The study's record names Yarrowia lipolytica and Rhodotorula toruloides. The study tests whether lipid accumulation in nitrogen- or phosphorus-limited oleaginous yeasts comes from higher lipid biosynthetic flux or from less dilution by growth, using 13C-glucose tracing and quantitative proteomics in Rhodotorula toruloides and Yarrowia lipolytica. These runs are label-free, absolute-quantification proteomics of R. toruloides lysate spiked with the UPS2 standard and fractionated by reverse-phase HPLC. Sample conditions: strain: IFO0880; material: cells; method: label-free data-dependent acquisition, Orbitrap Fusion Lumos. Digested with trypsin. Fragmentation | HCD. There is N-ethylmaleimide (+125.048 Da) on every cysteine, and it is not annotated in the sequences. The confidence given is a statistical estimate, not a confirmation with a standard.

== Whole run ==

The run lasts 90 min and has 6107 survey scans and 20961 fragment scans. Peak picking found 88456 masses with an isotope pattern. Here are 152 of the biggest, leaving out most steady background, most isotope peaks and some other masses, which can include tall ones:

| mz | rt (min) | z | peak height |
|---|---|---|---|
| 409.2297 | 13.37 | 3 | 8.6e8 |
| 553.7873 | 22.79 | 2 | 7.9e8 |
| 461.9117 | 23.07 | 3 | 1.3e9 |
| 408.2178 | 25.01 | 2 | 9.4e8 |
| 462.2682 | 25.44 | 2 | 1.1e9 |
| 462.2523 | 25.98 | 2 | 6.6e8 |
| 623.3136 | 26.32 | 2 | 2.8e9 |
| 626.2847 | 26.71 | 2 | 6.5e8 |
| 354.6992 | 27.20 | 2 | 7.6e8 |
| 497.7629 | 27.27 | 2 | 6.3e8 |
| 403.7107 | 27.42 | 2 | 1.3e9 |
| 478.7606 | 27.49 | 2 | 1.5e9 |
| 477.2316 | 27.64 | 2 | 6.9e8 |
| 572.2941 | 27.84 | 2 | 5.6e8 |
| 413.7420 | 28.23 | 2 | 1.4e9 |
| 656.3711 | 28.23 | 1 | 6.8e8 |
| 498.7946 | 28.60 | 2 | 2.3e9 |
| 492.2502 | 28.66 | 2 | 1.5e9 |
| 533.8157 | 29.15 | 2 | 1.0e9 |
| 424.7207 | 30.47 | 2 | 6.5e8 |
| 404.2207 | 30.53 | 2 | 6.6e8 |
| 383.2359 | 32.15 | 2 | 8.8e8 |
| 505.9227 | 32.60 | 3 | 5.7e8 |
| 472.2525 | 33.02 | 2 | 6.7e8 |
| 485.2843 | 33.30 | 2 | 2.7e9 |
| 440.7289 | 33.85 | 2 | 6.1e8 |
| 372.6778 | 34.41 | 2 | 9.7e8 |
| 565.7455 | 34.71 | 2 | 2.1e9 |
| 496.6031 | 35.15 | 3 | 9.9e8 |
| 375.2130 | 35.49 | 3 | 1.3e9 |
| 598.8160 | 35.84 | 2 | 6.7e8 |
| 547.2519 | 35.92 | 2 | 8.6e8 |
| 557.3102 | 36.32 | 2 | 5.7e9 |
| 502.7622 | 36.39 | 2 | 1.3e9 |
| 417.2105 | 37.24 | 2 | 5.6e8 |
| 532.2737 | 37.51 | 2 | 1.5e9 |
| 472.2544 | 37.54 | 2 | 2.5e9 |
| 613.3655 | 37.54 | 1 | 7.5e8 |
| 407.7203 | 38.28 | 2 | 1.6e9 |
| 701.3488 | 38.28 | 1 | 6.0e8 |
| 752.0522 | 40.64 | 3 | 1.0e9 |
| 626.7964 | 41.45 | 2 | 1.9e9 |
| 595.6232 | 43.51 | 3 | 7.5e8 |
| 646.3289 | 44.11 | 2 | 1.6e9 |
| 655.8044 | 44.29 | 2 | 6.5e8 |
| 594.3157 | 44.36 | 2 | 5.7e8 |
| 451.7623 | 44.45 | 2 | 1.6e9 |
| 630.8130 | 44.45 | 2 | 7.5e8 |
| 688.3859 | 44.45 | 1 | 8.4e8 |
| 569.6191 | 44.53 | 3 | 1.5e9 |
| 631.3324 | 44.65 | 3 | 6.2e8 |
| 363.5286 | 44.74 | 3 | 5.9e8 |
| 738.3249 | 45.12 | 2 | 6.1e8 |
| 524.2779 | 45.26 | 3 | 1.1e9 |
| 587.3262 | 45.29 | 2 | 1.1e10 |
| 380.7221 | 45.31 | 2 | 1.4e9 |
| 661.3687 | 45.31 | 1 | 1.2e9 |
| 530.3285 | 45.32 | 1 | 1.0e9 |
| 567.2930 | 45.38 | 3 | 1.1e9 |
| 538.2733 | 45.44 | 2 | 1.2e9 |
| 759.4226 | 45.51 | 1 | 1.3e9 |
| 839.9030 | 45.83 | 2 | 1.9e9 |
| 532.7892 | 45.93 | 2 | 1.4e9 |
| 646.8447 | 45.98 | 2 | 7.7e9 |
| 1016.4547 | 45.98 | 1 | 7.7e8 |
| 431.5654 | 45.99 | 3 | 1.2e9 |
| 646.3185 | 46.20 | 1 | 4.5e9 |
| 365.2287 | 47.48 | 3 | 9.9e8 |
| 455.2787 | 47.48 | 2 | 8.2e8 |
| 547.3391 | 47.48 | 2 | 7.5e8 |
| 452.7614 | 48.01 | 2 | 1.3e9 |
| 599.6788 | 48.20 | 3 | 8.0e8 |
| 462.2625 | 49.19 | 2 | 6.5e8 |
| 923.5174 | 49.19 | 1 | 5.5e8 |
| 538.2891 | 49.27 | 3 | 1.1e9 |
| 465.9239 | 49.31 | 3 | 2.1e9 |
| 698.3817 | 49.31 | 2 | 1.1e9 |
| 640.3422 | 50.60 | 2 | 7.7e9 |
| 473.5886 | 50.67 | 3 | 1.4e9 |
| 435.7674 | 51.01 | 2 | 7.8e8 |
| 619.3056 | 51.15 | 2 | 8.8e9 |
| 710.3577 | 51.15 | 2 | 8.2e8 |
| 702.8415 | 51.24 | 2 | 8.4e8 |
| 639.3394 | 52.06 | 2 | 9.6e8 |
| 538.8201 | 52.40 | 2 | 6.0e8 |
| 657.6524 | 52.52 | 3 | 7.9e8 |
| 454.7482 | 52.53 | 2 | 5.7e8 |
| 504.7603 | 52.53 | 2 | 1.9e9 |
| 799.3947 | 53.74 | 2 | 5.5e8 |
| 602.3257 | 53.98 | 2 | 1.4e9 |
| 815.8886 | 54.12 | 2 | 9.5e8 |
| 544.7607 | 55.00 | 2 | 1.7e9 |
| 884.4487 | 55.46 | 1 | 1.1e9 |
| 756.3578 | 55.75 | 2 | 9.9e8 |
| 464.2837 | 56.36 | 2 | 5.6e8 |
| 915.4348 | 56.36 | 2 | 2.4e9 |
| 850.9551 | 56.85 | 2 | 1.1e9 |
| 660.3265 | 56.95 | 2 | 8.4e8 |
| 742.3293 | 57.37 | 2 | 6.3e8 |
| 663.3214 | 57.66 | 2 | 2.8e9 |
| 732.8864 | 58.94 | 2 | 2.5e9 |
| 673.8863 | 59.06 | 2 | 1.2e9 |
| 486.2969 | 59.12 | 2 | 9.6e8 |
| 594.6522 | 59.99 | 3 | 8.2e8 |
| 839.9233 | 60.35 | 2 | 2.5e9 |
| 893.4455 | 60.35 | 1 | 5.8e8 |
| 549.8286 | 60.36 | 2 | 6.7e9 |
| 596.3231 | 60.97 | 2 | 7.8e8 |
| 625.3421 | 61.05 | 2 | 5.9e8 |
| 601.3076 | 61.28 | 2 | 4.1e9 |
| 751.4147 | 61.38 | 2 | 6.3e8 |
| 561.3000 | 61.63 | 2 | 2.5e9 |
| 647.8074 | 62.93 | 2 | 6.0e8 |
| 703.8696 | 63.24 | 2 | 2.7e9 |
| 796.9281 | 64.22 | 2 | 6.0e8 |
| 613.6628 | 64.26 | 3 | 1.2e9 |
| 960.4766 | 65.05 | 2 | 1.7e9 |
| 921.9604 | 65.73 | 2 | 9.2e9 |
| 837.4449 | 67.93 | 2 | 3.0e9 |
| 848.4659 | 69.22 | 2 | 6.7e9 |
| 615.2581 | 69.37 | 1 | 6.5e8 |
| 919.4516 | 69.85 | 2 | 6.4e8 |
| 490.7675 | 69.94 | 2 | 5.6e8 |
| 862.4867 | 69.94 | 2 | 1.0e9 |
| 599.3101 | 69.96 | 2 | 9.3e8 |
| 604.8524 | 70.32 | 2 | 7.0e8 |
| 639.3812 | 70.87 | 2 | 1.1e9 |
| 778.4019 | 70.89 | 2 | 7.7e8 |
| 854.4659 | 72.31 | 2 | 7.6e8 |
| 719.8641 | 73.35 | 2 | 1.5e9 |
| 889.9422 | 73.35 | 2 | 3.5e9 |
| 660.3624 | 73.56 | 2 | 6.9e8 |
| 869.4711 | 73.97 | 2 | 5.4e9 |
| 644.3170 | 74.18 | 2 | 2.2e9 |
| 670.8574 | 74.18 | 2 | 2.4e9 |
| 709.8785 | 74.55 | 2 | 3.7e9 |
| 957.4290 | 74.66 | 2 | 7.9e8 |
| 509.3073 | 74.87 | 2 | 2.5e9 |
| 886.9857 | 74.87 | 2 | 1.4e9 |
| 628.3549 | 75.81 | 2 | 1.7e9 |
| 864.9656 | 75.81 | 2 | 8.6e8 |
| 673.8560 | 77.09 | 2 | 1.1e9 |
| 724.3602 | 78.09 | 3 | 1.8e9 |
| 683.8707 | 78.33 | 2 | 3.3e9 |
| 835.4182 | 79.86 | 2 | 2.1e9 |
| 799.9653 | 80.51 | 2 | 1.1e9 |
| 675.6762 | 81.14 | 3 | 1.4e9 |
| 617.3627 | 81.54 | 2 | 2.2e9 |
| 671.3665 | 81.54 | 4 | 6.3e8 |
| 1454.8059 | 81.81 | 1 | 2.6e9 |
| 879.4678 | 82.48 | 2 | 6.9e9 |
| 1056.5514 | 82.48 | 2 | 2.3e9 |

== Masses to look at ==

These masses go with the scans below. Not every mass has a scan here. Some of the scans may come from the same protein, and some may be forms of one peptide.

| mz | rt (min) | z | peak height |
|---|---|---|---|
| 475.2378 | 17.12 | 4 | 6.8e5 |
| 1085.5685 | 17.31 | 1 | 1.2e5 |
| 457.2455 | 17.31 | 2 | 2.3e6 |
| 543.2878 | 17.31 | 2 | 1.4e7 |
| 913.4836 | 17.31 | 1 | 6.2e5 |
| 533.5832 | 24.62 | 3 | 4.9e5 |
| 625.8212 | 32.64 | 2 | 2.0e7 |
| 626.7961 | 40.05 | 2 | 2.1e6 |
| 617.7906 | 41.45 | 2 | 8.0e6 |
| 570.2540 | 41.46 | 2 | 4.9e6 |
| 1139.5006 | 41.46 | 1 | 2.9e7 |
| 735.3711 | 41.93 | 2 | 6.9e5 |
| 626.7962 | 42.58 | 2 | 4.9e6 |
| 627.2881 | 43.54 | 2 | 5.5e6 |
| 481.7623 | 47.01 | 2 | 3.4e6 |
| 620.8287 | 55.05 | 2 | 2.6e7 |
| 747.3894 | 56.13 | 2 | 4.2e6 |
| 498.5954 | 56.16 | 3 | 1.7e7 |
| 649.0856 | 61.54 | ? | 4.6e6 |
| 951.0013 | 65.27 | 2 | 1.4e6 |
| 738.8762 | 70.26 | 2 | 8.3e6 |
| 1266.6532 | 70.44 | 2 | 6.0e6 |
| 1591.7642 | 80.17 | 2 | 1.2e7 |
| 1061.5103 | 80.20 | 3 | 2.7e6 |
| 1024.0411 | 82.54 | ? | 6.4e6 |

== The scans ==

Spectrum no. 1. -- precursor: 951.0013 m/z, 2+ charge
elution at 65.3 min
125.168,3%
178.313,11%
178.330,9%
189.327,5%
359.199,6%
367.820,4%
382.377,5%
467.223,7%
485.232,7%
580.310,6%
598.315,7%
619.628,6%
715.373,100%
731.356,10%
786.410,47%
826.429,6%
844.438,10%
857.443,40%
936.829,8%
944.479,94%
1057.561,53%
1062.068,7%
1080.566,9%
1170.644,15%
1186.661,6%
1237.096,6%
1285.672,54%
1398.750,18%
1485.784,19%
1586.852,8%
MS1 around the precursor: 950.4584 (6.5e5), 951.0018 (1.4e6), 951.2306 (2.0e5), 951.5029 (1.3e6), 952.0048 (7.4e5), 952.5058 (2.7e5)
First choice: AAATTSIDLLSAAPSTARPS [near certain]
Source protein: Arf-GAP domain-containing protein (AAT19DRAFT_13448, A0A2T0AEI6)
Ion assignments: 715.373 -> y7, 944.479 -> y10, 1285.672 -> y13, 1057.561 -> y11, 786.410 -> y8, 857.443 -> y9, 1485.784 -> y15, 1398.750 -> y14, 1170.644 -> y12, 731.356 -> b8, 844.438 -> b9, 1586.852 -> y16, 598.315 -> b7-H2O, 485.232 -> b6-H2O, 826.429 -> b9-H2O, 359.199 -> y3

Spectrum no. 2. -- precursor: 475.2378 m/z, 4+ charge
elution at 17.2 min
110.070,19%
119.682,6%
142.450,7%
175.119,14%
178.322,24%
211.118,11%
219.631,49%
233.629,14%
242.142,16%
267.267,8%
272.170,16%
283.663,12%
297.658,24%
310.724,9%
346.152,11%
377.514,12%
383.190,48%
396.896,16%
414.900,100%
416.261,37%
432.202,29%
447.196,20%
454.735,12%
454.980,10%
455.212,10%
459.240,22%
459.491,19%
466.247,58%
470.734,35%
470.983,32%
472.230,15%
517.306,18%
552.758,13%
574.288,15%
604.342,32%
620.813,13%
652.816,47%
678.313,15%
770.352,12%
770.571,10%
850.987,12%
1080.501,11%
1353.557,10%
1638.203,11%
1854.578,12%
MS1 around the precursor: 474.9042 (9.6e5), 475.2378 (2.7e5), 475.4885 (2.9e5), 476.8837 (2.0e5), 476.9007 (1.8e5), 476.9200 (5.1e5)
First choice: ARTHQSLTHDM[+15.9949]STGLAR [near certain]
Source protein: Phospholipid-transporting ATPase (AAT19DRAFT_15426, A0A2T0A784)
Ion assignments: 466.247 -> b4, 383.190 -> b10(3+), 652.816 -> y12(2+), 416.261 -> y4, 470.734 -> precursor-H2O(4+), 470.983 -> precursor-NH3(4+), 604.342 -> y6, 432.202 -> b11(3+), 297.658 -> b5(2+), 459.240 -> precursor-CH4SO(4+), 459.491 -> precursor-CH4SO(4+) iso1, 110.070 -> immonium H, 517.306 -> y5, 574.288 -> b10(2+), 175.119 -> y1, 233.629 -> b4(2+), 620.813 -> y12-CH4SO(2+), 552.758 -> y10(2+), 770.352 -> b14(2+), 211.118 -> b2-NH3

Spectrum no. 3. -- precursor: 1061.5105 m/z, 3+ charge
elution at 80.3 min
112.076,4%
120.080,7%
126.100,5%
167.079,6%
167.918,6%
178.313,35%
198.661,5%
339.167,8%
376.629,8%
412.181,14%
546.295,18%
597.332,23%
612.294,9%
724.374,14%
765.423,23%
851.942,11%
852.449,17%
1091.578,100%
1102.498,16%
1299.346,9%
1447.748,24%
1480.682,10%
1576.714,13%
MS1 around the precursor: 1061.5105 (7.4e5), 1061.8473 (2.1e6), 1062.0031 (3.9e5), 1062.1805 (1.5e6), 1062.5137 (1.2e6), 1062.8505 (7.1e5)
First choice: PAQDSLFDLDFGSSPSAPSTAPAASPAPQQPK [very likely]
Source protein: Arf-GAP domain-containing protein (AAT19DRAFT_13448, A0A2T0AEI6)
Ion assignments: 1091.578 -> y11, 1447.748 -> y15, 597.332 -> y5, 765.423 -> y7, 546.295 -> y11(2+), 852.449 -> y8, 1102.498 -> b10, 412.181 -> b4, 724.374 -> y15(2+), 851.942 -> y18(2+), 612.294 -> b6, 120.080 -> immonium F

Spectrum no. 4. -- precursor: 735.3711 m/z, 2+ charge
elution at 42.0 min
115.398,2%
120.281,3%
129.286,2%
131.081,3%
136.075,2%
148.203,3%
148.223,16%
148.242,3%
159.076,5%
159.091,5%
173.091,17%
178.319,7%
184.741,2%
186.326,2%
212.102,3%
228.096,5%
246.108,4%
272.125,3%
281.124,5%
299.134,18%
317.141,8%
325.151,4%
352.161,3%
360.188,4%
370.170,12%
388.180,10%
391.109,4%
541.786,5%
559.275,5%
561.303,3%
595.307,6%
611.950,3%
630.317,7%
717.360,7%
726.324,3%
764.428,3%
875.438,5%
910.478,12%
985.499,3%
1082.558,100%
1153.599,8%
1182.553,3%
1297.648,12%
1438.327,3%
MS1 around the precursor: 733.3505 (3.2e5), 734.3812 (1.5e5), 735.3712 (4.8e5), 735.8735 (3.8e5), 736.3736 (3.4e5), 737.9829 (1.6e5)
First choice: SASAAPAYRPPVEPG [near certain]
Source protein: Phosphatidylethanolamine-binding protein PEBP (AAT19DRAFT_8718, A0A2T0AI50)
Ion assignments: 1082.558 -> y10, 299.134 -> b4-H2O, 173.091 -> y2, 370.170 -> b5-H2O, 1297.648 -> b13, 388.180 -> b5, 317.141 -> b4, 1153.599 -> y11, 595.307 -> y6, 541.786 -> y10(2+), 159.076 -> b2, 875.438 -> b9, 228.096 -> b3-H2O, 360.188 -> a5, 246.108 -> b3, 985.499 -> y9, 131.081 -> a2, 136.075 -> immonium Y

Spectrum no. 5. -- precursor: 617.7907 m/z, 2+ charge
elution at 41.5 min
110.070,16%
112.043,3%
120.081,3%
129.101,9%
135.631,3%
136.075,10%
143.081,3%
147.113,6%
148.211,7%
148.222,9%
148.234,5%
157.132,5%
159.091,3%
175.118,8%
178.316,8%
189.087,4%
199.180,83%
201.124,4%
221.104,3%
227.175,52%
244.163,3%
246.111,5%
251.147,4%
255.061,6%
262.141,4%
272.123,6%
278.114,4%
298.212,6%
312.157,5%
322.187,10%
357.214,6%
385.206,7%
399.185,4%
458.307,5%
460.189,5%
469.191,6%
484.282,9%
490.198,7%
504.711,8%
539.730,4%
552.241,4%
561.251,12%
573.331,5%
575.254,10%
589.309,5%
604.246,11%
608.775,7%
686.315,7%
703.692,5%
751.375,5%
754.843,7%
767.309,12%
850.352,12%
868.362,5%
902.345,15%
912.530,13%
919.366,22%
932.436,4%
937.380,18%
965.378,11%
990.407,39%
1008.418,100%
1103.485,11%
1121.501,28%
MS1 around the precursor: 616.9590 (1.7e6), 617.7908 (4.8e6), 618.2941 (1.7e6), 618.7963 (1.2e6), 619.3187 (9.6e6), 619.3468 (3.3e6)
First choice: ILAST[-18.0106]YNCDK [likely]; else ILAS[-18.0106]TYNCDK [long shot]
Source protein: BY PROTMAP: gi|675378034|gb|KFM70936.1| Ubiquitin-60S ribosomal protein L40, partial [Stegodyphus mimosarum] (FGENESH: predicted gene_13.252, A0A0K3CTK7)
Ion assignments, assuming the first: 1008.418 -> y8, 199.180 -> a2, 227.175 -> b2, 990.407 -> y8-H2O, 1121.501 -> y9, 919.366 -> y7-H2O, 937.380 -> y7, 850.352 -> y6, 561.251 -> y9(2+), 767.309 -> y5, 1103.485 -> y9-H2O, 604.246 -> y4, 136.075 -> immonium Y, 129.101 -> y1-H2O, 504.711 -> y8(2+), 490.198 -> y3, 147.113 -> y1, 469.191 -> y7(2+), 298.212 -> b3, 460.189 -> y7-H2O(2+), 278.114 -> internal YN, 552.241 -> y9-H2O(2+), 262.141 -> y2

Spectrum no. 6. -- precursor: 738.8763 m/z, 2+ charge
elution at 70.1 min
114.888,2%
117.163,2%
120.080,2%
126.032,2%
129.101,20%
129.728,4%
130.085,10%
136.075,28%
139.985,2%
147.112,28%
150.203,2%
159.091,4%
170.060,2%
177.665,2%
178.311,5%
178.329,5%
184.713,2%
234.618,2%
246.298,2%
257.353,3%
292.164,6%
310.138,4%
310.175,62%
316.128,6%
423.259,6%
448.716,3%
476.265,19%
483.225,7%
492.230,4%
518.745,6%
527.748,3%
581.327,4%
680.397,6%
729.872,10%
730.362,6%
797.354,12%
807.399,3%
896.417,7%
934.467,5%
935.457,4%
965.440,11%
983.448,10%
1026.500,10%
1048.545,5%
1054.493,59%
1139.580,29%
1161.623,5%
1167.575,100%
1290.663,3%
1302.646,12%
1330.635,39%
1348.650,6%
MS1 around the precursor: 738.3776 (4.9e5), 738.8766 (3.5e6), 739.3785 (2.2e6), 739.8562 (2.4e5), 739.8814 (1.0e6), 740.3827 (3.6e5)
First choice: [-17.0265]-QLWDRDVSAIYK [near certain]
Source protein: Phosphatidylethanolamine-binding protein PEBP (AAT19DRAFT_8718, A0A2T0AI50)
Ion assignments: 1167.575 -> b10, 310.175 -> y2, 1054.493 -> b9, 1330.635 -> b11, 1139.580 -> a10, 147.112 -> y1, 136.075 -> immonium Y, 129.101 -> y1-H2O, 476.265 -> y8(2+), 1302.646 -> a11, 797.354 -> b6, 965.440 -> b8-H2O, 1026.500 -> a9, 130.085 -> y1-NH3, 983.448 -> b8, 729.872 -> precursor-H2O(2+), 483.225 -> b8-H2O(2+), 896.417 -> b7, 423.259 -> y3, 730.362 -> precursor-NH3(2+), 518.745 -> b9-H2O(2+), 292.164 -> y2-H2O, 680.397 -> y6, 1048.545 -> y9-H2O, 159.091 -> immonium W, 581.327 -> y5, 492.230 -> b8(2+), 448.716 -> b7(2+), 527.748 -> b9(2+)

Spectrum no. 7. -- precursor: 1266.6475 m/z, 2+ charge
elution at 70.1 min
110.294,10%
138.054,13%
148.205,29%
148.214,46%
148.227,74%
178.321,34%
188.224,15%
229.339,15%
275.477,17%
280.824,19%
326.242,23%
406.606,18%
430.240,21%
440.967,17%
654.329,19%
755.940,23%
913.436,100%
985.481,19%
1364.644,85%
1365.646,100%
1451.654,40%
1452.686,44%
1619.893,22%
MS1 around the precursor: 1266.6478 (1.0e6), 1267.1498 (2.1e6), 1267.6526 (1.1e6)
First choice: LLVLSAN[+0.9840]GNVVSPPDAAPPSSDSPAR [toss-up]; else LLVLSANGN[+0.9840]VVSPPDAAPPSSDSPAR [long shot]
Source protein: P-loop containing nucleoside triphosphate hydrolase protein (FGENESH: predicted gene_1.562, A0A0K3CC16), if the peptide is right
Ion assignments, assuming the first: 1365.646 -> y14 iso1, 913.436 -> y9, 1364.644 -> y14, 1451.654 -> y15, 326.242 -> b3, 430.240 -> y4

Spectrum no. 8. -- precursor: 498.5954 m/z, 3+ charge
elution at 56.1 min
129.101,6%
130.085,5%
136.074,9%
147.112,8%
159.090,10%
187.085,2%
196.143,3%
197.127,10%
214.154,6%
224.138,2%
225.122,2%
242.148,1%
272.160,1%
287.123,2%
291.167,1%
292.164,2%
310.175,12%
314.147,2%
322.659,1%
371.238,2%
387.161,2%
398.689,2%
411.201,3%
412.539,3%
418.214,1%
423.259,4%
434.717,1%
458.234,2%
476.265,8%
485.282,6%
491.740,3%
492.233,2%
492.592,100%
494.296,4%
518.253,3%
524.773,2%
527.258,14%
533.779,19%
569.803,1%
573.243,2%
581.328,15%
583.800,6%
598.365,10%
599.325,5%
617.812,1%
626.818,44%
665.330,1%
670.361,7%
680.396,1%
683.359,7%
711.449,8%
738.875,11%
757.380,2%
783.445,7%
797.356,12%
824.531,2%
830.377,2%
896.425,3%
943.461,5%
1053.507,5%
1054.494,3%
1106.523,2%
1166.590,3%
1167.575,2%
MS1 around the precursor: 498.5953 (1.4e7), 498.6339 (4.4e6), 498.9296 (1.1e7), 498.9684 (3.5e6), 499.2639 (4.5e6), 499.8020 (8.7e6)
Compared with scan 6, the neutral mass is about 17.03 Da heavier. Shared peaks include that scan's y1, y2, y3, y5, y6 and y8(2+).
First choice: QLWDRDVSAIYK [near certain]
Source protein: Phosphatidylethanolamine-binding protein PEBP (AAT19DRAFT_8718, A0A2T0AI50)
Ion assignments: 492.592 -> precursor-H2O(3+), 626.818 -> y10(2+), 533.779 -> y9(2+), 581.328 -> y5, 527.258 -> b9-H2O(2+), 797.356 -> b6-NH3, 310.175 -> y2, 159.090 -> immonium W, 136.074 -> immonium Y, 476.265 -> y8(2+), 147.112 -> y1, 683.359 -> y11(2+), 214.154 -> a2, 583.800 -> b10-H2O(2+), 129.101 -> y1-H2O, 1053.507 -> b9-H2O, 130.085 -> y1-NH3, 494.296 -> y4, 423.259 -> y3, 491.740 -> b8-H2O(2+), 896.425 -> b7-NH3, 1166.590 -> b10-H2O, 1054.494 -> b9-NH3, 411.201 -> b3-NH3, 458.234 -> internal RDVS, 573.243 -> internal WDRD, 292.164 -> y2-H2O, 387.161 -> internal DRD, 224.138 -> b2-H2O, 225.122 -> b2-NH3, 1167.575 -> b10-NH3, 398.689 -> b6-H2O(2+), 492.233 -> b8-NH3(2+), 524.773 -> y9-H2O(2+), 680.396 -> y6, 272.160 -> internal SAI, 665.330 -> b11-H2O(2+), 291.167 -> y5(2+), 242.148 -> b2, 418.214 -> y10(3+), 617.812 -> y10-H2O(2+)
Likely also present: RLSQLLLANNPVR, charge 3, m/z 498.63; its peaks: 371.238 -> y3, 485.282 -> b4, 598.365 -> b5, 599.325 -> y5, 670.361 -> y6, 711.449 -> b6, 783.445 -> y7, 824.531 -> b7

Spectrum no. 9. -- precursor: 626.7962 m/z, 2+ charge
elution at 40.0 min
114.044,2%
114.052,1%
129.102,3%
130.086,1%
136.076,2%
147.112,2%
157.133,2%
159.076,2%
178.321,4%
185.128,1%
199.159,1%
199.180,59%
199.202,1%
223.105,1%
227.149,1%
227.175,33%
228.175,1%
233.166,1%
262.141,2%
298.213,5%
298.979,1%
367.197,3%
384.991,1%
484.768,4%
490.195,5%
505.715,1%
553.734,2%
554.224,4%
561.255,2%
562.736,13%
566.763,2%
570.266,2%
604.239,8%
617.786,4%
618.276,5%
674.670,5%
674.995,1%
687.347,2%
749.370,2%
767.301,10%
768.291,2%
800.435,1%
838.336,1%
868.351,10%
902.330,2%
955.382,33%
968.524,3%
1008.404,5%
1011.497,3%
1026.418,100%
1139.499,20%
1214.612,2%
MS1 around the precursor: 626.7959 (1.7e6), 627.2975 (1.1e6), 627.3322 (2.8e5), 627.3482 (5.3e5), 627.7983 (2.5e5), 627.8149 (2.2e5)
First choice: ILASTYNCDK [near certain]
Source protein: BY PROTMAP: gi|675378034|gb|KFM70936.1| Ubiquitin-60S ribosomal protein L40, partial [Stegodyphus mimosarum] (FGENESH: predicted gene_13.252, A0A0K3CTK7)
Ion assignments: 1026.418 -> y8, 199.180 -> a2, 227.175 -> b2, 955.382 -> y7, 1139.499 -> y9, 767.301 -> y5, 868.351 -> y6, 604.239 -> y4, 490.195 -> y3, 298.213 -> b3, 1008.404 -> y8-H2O, 617.786 -> precursor-H2O(2+), 129.102 -> y1-H2O, 147.112 -> y1, 262.141 -> y2, 157.133 -> internal LA-CO, 561.255 -> y9-H2O(2+), 136.076 -> immonium Y, 159.076 -> internal AS, 185.128 -> internal LA, 130.086 -> y1-NH3

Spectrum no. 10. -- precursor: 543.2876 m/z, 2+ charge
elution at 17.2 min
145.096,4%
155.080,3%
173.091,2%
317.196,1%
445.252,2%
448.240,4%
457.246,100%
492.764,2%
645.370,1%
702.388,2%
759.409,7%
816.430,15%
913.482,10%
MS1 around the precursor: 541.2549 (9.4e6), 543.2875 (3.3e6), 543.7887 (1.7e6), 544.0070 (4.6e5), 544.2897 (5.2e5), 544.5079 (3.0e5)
First choice: TAPGGGTVQAAR [near certain]
Source protein: Phospholipid-transporting ATPase (AAT19DRAFT_15426, A0A2T0A784)
Ion assignments: 457.246 -> y10(2+), 816.430 -> y9, 913.482 -> y10, 759.409 -> y8, 448.240 -> y10-H2O(2+), 145.096 -> a2, 155.080 -> b2-H2O, 173.091 -> b2, 445.252 -> y4, 492.764 -> y11(2+), 702.388 -> y7, 645.370 -> y6, 317.196 -> y3

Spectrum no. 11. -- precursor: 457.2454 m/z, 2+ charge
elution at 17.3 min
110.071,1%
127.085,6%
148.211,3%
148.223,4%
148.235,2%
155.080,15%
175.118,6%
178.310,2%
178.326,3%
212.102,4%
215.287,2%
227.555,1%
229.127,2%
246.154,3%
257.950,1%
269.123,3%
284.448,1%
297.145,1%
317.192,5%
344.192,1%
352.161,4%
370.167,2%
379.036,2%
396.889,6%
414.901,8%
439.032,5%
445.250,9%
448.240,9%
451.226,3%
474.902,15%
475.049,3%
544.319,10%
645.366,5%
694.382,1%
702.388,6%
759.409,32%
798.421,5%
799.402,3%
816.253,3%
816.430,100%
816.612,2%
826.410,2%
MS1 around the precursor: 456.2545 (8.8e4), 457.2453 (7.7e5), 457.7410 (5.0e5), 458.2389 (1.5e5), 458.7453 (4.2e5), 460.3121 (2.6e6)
Relative to scan 10, the neutral mass is about 172.08 Da lighter. The two peak together, so the shorter may have broken off the longer in the ion source. Shared peaks include that scan's y3, y4, y6, y7, y8 and y9.
First choice: PGGGTVQAAR [near certain]
Source protein: Phospholipid-transporting ATPase (AAT19DRAFT_15426, A0A2T0A784)
Ion assignments: 816.430 -> y9, 759.409 -> y8, 155.080 -> b2, 544.319 -> y5, 445.250 -> y4, 448.240 -> precursor-H2O(2+), 127.085 -> a2, 175.118 -> y1, 702.388 -> y7, 798.421 -> y9-H2O, 317.192 -> y3, 645.366 -> y6, 212.102 -> b3, 352.161 -> b5-H2O, 451.226 -> b6-H2O, 799.402 -> y9-NH3, 269.123 -> b4, 246.154 -> y2, 370.167 -> b5, 229.127 -> y2-NH3

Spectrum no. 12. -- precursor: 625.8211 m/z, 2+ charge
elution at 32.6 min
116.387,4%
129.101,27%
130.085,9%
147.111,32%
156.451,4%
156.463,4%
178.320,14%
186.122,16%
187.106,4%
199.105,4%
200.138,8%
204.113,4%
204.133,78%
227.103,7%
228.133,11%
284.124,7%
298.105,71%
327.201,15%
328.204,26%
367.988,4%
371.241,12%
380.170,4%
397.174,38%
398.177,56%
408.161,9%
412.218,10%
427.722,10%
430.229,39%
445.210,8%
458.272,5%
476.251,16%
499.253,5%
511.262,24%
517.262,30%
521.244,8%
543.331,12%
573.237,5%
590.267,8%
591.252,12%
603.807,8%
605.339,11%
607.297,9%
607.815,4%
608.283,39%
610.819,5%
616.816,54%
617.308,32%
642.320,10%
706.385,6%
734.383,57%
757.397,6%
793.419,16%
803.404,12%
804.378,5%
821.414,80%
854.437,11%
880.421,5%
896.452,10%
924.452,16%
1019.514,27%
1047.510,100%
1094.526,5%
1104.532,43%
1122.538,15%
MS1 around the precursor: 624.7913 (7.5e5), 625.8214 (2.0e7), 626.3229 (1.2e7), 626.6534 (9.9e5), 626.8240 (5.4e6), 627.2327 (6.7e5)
First choice: RTISFESPEGK [near certain]
Source protein: Malate synthase (RHTO0S_01e05138g, A0A061AK45)
Ion assignments: 1047.510 -> b9, 821.414 -> b7, 204.133 -> y2, 734.383 -> b6, 616.816 -> precursor-H2O(2+), 1104.532 -> b10, 430.229 -> y4, 147.111 -> y1, 617.308 -> precursor-NH3(2+), 517.262 -> y5, 1019.514 -> a9, 129.101 -> y1-H2O, 793.419 -> a7, 186.122 -> y2-H2O, 371.241 -> b3, 803.404 -> b7-H2O, 605.339 -> b5, 412.218 -> y4-H2O, 130.085 -> y1-NH3, 227.103 -> internal PE, 284.124 -> internal PEG, 706.385 -> a6, 499.253 -> y5-H2O, 1094.526 -> y10, 458.272 -> b4, 199.105 -> internal PE-CO, 187.106 -> y2-NH3

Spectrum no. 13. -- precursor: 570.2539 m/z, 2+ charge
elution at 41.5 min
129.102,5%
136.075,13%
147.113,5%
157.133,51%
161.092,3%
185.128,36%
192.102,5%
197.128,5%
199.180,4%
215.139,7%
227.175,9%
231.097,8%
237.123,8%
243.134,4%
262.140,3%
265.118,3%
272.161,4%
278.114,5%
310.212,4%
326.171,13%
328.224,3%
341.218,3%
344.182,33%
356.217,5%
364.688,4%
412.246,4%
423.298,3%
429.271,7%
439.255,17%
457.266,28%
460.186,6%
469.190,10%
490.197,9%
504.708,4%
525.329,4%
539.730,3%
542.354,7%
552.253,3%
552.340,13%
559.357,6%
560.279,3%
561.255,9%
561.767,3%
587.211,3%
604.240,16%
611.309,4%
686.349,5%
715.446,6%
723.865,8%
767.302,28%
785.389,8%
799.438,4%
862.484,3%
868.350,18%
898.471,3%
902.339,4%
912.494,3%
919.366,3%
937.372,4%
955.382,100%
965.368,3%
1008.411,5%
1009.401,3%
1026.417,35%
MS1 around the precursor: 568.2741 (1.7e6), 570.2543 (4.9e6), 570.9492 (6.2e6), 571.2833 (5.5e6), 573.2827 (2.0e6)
Compared with scan 9, this peptide measures about 113.08 Da lighter. Shared peaks include that scan's y1, y2, y3, y4, y5, y6, y7 and y8. Moved by the same mass: scan 9's b3 to 185.128 (b2 here).
First choice: LASTYNCDK [near certain]
Source protein: BY PROTMAP: gi|675378034|gb|KFM70936.1| Ubiquitin-60S ribosomal protein L40, partial [Stegodyphus mimosarum] (FGENESH: predicted gene_13.252, A0A0K3CTK7)
Ion assignments: 955.382 -> y7, 157.133 -> a2, 185.128 -> b2, 1026.417 -> y8, 767.302 -> y5, 868.350 -> y6, 604.240 -> y4, 136.075 -> immonium Y, 469.190 -> y7-H2O(2+), 561.255 -> precursor-H2O(2+), 490.197 -> y3, 237.123 -> internal TY-CO, 1008.411 -> y8-H2O, 147.113 -> y1, 278.114 -> internal YN, 129.102 -> y1-H2O, 937.372 -> y7-H2O, 272.161 -> b3, 504.708 -> y8-H2O(2+), 262.140 -> y2, 265.118 -> internal TY, 1009.401 -> y8-NH3, 587.211 -> y4-NH3

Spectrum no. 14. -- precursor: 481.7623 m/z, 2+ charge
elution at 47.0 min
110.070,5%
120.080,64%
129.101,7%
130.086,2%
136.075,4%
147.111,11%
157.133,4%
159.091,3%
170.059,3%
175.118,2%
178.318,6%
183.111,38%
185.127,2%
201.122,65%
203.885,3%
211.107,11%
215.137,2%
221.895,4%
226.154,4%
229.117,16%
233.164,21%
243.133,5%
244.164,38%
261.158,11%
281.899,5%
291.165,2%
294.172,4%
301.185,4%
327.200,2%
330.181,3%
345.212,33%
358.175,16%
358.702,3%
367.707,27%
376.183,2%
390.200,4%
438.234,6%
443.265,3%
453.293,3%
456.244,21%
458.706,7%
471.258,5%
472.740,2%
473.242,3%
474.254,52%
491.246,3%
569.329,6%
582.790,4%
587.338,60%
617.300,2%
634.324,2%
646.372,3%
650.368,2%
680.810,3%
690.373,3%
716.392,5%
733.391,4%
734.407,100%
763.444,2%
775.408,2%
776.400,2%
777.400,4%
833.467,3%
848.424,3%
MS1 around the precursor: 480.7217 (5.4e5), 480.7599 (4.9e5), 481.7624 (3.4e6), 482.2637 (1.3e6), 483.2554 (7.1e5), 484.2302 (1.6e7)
First choice: EVFLETPK [near certain]
Source protein: P-loop containing nucleoside triphosphate hydrolase protein (FGENESH: predicted gene_1.562, A0A0K3CC16)
Ion assignments: 734.407 -> y6, 201.122 -> a2, 120.080 -> immonium F, 587.338 -> y5, 474.254 -> y4, 244.164 -> y2, 345.212 -> y3, 367.707 -> y6(2+), 456.244 -> y4-H2O, 233.164 -> internal FL-CO, 358.175 -> b3-H2O, 229.117 -> b2, 261.158 -> internal FL, 211.107 -> b2-H2O, 147.111 -> y1, 129.101 -> y1-H2O, 569.329 -> y5-H2O, 716.392 -> y6-H2O, 471.258 -> b4-H2O, 243.133 -> internal LE, 294.172 -> y5(2+), 390.200 -> internal FLE, 226.154 -> y2-H2O, 358.702 -> y6-H2O(2+), 491.246 -> internal FLET, 833.467 -> y7, 473.242 -> precursor-NH3(2+), 130.086 -> y1-NH3, 327.200 -> y3-H2O, 215.137 -> internal LE-CO, 376.183 -> b3

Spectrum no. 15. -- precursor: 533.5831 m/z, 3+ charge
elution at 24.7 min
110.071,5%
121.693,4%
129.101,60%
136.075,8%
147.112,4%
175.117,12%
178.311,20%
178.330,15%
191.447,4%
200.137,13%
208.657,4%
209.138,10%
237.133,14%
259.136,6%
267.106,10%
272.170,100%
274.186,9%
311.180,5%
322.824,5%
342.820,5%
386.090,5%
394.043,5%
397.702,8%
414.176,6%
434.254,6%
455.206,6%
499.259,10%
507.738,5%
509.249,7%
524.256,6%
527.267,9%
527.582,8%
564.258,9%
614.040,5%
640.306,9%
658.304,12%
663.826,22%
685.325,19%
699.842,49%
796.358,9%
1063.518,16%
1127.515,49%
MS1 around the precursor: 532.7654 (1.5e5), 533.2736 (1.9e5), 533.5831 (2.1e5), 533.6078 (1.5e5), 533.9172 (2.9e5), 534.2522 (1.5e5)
First choice: EHFLMQQGEGSHAK [near certain]
Source protein: DNA-directed RNA polymerase III subunit RPC3 (Rt10032_c17g5914, A0A511KNH2)
Ion assignments: 129.101 -> y1-H2O, 685.325 -> y7, 200.137 -> y2-H2O, 658.304 -> b5, 499.259 -> y5, 267.106 -> b2, 796.358 -> y8-NH3, 527.267 -> b4, 527.582 -> precursor-H2O(3+), 509.249 -> b4-H2O, 414.176 -> b3, 110.071 -> immonium H, 147.112 -> y1

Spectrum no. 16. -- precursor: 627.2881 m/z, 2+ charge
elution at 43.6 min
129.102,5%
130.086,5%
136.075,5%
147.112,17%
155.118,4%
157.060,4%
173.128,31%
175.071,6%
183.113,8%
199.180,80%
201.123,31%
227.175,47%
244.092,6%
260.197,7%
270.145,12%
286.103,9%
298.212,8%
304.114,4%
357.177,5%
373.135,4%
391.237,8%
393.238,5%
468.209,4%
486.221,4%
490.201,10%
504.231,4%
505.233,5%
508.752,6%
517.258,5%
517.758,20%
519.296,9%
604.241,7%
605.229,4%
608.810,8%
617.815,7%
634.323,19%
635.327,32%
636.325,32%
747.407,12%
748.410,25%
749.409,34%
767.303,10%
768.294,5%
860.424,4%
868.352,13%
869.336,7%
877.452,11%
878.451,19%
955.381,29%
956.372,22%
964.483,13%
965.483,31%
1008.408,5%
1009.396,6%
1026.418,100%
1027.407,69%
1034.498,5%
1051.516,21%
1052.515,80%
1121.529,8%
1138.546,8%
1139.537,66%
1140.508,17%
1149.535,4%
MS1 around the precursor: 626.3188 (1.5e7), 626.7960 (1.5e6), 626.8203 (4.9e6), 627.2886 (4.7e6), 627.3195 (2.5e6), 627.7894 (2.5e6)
Relative to scan 9, this peptide measures about 0.98 Da heavier. Shared peaks include scan 9's b2, b3, y1 and y3. Moved by the same mass: that scan's y4 to 605.229, y5 to 768.294, y6 to 869.336, y7 to 956.372, y8 to 1027.407.
First choice: ILASTYN[+0.9840]CDK [toss-up]
Source protein: BY PROTMAP: gi|675378034|gb|KFM70936.1| Ubiquitin-60S ribosomal protein L40, partial [Stegodyphus mimosarum] (FGENESH: predicted gene_13.252, A0A0K3CTK7), if the peptide is right
Ion assignments: 199.180 -> a2, 1027.407 -> y8, 227.175 -> b2, 956.372 -> y7, 147.112 -> y1, 1140.508 -> y9, 490.201 -> y3, 298.212 -> b3, 869.336 -> y6, 1009.396 -> y8-H2O, 130.086 -> y1-NH3, 768.294 -> y5, 129.102 -> y1-H2O, 136.075 -> immonium Y, 605.229 -> y4

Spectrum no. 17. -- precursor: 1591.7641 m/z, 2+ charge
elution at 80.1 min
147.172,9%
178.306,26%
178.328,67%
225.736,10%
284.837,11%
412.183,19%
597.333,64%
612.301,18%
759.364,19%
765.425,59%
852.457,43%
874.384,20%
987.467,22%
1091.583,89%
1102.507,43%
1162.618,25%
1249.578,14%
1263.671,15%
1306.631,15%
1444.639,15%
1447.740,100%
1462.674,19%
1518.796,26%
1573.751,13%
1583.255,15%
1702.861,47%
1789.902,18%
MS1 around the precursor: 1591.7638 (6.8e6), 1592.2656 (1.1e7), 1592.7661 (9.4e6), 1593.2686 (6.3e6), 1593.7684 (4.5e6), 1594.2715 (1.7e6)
Same neutral mass as scan 3, at another charge and at about the same time. The peaks in common include scan 3's b4, b6, b10, y5, y7, y8, y11 and y15.
First choice: PAQDSLFDLDFGSSPSAPSTAPAASPAPQQPK [near certain]
Source protein: Arf-GAP domain-containing protein (AAT19DRAFT_13448, A0A2T0AEI6)
Ion assignments: 1447.740 -> y15, 1091.583 -> y11, 597.333 -> y5, 765.425 -> y7, 1702.861 -> y18, 1102.507 -> b10, 852.457 -> y8, 1518.796 -> y16, 1162.618 -> y12, 987.467 -> b9, 874.384 -> b8, 1462.674 -> b14-H2O, 759.364 -> b7, 412.183 -> b4, 1789.902 -> y19, 612.301 -> b6, 1583.255 -> precursor-NH3(2+), 1263.671 -> y13, 1249.578 -> b11

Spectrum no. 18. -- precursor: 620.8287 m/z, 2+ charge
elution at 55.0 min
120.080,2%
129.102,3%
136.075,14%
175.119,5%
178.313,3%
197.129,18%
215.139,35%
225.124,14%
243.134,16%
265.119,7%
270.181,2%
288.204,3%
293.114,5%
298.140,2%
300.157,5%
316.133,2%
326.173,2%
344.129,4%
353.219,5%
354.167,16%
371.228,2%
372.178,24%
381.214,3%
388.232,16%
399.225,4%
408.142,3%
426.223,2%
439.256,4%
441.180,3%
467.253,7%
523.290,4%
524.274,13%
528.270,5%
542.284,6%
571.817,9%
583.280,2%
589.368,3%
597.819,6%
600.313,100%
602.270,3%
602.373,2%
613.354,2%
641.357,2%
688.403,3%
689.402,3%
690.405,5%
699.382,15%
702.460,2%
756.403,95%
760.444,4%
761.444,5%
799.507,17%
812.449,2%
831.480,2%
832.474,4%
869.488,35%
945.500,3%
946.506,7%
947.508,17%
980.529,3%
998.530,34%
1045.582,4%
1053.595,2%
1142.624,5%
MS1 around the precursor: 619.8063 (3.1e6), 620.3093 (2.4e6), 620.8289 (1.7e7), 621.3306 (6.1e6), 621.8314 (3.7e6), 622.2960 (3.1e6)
First choice: EIEIGVPDAAAR [near certain]
Source protein: P-loop containing nucleoside triphosphate hydrolase protein (FGENESH: predicted gene_1.562, A0A0K3CC16)
Ion assignments: 600.313 -> y6, 756.403 -> y8, 869.488 -> y9, 215.139 -> a2, 998.530 -> y10, 372.178 -> b3, 197.129 -> internal VP, 354.167 -> b3-H2O, 243.134 -> b2, 388.232 -> y4, 699.382 -> y7, 225.124 -> b2-H2O, 524.274 -> b5-H2O, 467.253 -> b4-H2O, 542.284 -> b5, 175.119 -> y1, 300.157 -> internal EIG, 399.225 -> internal EIGV, 980.529 -> y10-H2O, 583.280 -> y6-NH3, 641.357 -> b6, 270.181 -> internal IGV, 613.354 -> a6

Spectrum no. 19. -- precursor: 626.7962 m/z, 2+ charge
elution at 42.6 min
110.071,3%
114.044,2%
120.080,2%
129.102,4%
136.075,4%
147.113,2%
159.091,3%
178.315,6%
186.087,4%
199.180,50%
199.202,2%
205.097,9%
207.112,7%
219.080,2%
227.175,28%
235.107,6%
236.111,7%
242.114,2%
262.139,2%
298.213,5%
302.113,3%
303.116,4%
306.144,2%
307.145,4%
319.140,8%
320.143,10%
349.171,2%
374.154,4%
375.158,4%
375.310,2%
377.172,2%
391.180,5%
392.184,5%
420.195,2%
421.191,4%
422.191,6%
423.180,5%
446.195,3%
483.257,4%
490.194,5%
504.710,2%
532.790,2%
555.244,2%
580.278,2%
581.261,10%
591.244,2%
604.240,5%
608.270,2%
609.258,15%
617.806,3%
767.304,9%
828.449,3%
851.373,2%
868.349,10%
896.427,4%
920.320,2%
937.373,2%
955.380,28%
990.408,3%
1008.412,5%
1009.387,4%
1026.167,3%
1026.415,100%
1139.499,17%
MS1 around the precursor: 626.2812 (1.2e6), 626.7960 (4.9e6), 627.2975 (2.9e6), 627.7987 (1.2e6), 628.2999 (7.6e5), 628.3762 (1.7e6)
Same precursor as scan 9, but 3 min later. Recurring here: that scan's y2, y3, y4, y5, y6, y7, y8 and y9.
First choice: ILASTYNCDK [near certain]
Source protein: BY PROTMAP: gi|675378034|gb|KFM70936.1| Ubiquitin-60S ribosomal protein L40, partial [Stegodyphus mimosarum] (FGENESH: predicted gene_13.252, A0A0K3CTK7)
Ion assignments: 1026.415 -> y8, 199.180 -> a2, 227.175 -> b2, 955.380 -> y7, 1139.499 -> y9, 868.349 -> y6, 767.304 -> y5, 298.213 -> b3, 1008.412 -> y8-H2O, 604.240 -> y4, 490.194 -> y3, 136.075 -> immonium Y, 129.102 -> y1-H2O, 1009.387 -> y8-NH3, 147.113 -> y1, 262.139 -> y2, 937.373 -> y7-H2O, 504.710 -> y8-H2O(2+)

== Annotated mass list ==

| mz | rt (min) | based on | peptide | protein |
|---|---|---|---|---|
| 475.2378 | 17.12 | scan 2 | ARTHQSLTHDM[+15.9949]STGLAR | Phospholipid-transporting ATPase (A0A2T0A784) |
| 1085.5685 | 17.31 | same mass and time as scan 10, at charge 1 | TAPGGGTVQAAR | Phospholipid-transporting ATPase (A0A2T0A784) |
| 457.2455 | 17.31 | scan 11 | PGGGTVQAAR | Phospholipid-transporting ATPase (A0A2T0A784) |
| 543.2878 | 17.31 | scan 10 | TAPGGGTVQAAR | Phospholipid-transporting ATPase (A0A2T0A784) |
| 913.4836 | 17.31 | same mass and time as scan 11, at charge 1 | PGGGTVQAAR | Phospholipid-transporting ATPase (A0A2T0A784) |
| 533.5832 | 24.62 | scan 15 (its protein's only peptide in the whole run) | EHFLMQQGEGSHAK | DNA-directed RNA polymerase III subunit RPC3 (A0A511KNH2) (rests on one peptide) |
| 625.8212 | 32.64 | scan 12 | RTISFESPEGK | Malate synthase (A0A061AK45) |
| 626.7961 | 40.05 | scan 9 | ILASTYNCDK | BY PROTMAP: gi|675378034|gb|KFM70936.1| Ubiquitin-60S ribosomal protein L40, partial [Stegodyphus mimosarum] (A0A0K3CTK7) |
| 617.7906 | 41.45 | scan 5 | ILAST[-18.0106]YNCDK (site uncertain) | BY PROTMAP: gi|675378034|gb|KFM70936.1| Ubiquitin-60S ribosomal protein L40, partial [Stegodyphus mimosarum] (A0A0K3CTK7) |
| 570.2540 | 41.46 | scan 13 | LASTYNCDK | BY PROTMAP: gi|675378034|gb|KFM70936.1| Ubiquitin-60S ribosomal protein L40, partial [Stegodyphus mimosarum] (A0A0K3CTK7) |
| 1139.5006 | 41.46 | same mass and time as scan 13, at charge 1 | LASTYNCDK | BY PROTMAP: gi|675378034|gb|KFM70936.1| Ubiquitin-60S ribosomal protein L40, partial [Stegodyphus mimosarum] (A0A0K3CTK7) |
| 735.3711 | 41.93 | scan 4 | SASAAPAYRPPVEPG | Phosphatidylethanolamine-binding protein PEBP (A0A2T0AI50) |
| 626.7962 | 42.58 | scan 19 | ILASTYNCDK | BY PROTMAP: gi|675378034|gb|KFM70936.1| Ubiquitin-60S ribosomal protein L40, partial [Stegodyphus mimosarum] (A0A0K3CTK7) |
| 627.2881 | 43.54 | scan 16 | ILASTYN[+0.9840]CDK (uncertain) | BY PROTMAP: gi|675378034|gb|KFM70936.1| Ubiquitin-60S ribosomal protein L40, partial [Stegodyphus mimosarum] (A0A0K3CTK7), if the peptide is right |
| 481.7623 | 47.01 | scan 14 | EVFLETPK | P-loop containing nucleoside triphosphate hydrolase protein (A0A0K3CC16) |
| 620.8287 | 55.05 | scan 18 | EIEIGVPDAAAR | P-loop containing nucleoside triphosphate hydrolase protein (A0A0K3CC16) |
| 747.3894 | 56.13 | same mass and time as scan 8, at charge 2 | QLWDRDVSAIYK | Phosphatidylethanolamine-binding protein PEBP (A0A2T0AI50) |
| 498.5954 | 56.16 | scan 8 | QLWDRDVSAIYK | Phosphatidylethanolamine-binding protein PEBP (A0A2T0AI50) |
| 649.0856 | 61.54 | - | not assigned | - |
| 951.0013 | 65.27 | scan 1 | AAATTSIDLLSAAPSTARPS | Arf-GAP domain-containing protein (A0A2T0AEI6) |
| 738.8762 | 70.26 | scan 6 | [-17.0265]-QLWDRDVSAIYK | Phosphatidylethanolamine-binding protein PEBP (A0A2T0AI50) |
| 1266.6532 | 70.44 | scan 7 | LLVLSAN[+0.9840]GNVVSPPDAAPPSSDSPAR (only a guess) | P-loop containing nucleoside triphosphate hydrolase protein (A0A0K3CC16), if the peptide is right |
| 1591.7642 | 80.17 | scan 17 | PAQDSLFDLDFGSSPSAPSTAPAASPAPQQPK | Arf-GAP domain-containing protein (A0A2T0AEI6) |
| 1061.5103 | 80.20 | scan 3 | PAQDSLFDLDFGSSPSAPSTAPAASPAPQQPK | Arf-GAP domain-containing protein (A0A2T0AEI6) |
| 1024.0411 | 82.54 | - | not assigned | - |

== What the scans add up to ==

- Scans 1, 3 and 17: 2 peptides of Arf-GAP domain-containing protein (AAT19DRAFT_13448, A0A2T0AEI6). These scans cover residues 167-186 and 200-231 of its 415 residues.
- Scans 2, 10 and 11: 3 peptides of Phospholipid-transporting ATPase (AAT19DRAFT_15426, A0A2T0A784). These scans cover residues 286-297 and 1508-1524 of its 1638 residues.
- Scans 4, 6 and 8: 2 peptides of Phosphatidylethanolamine-binding protein PEBP (AAT19DRAFT_8718, A0A2T0AI50). These scans cover residues 71-85 and 335-346 of its 376 residues.
- Scans 5, 9, 13 and 19: 2 peptides of BY PROTMAP: gi|675378034|gb|KFM70936.1| Ubiquitin-60S ribosomal protein L40, partial [Stegodyphus mimosarum] (FGENESH: predicted gene_13.252, A0A0K3CTK7). These scans cover residues 84-93 of its 126 residues. Scan 16 may belong here too.
- Scans 14 and 18: 2 peptides of P-loop containing nucleoside triphosphate hydrolase protein (FGENESH: predicted gene_1.562, A0A0K3CC16). These scans cover residues 467-478 and 564-571 of its 841 residues. Scan 7 may belong here too.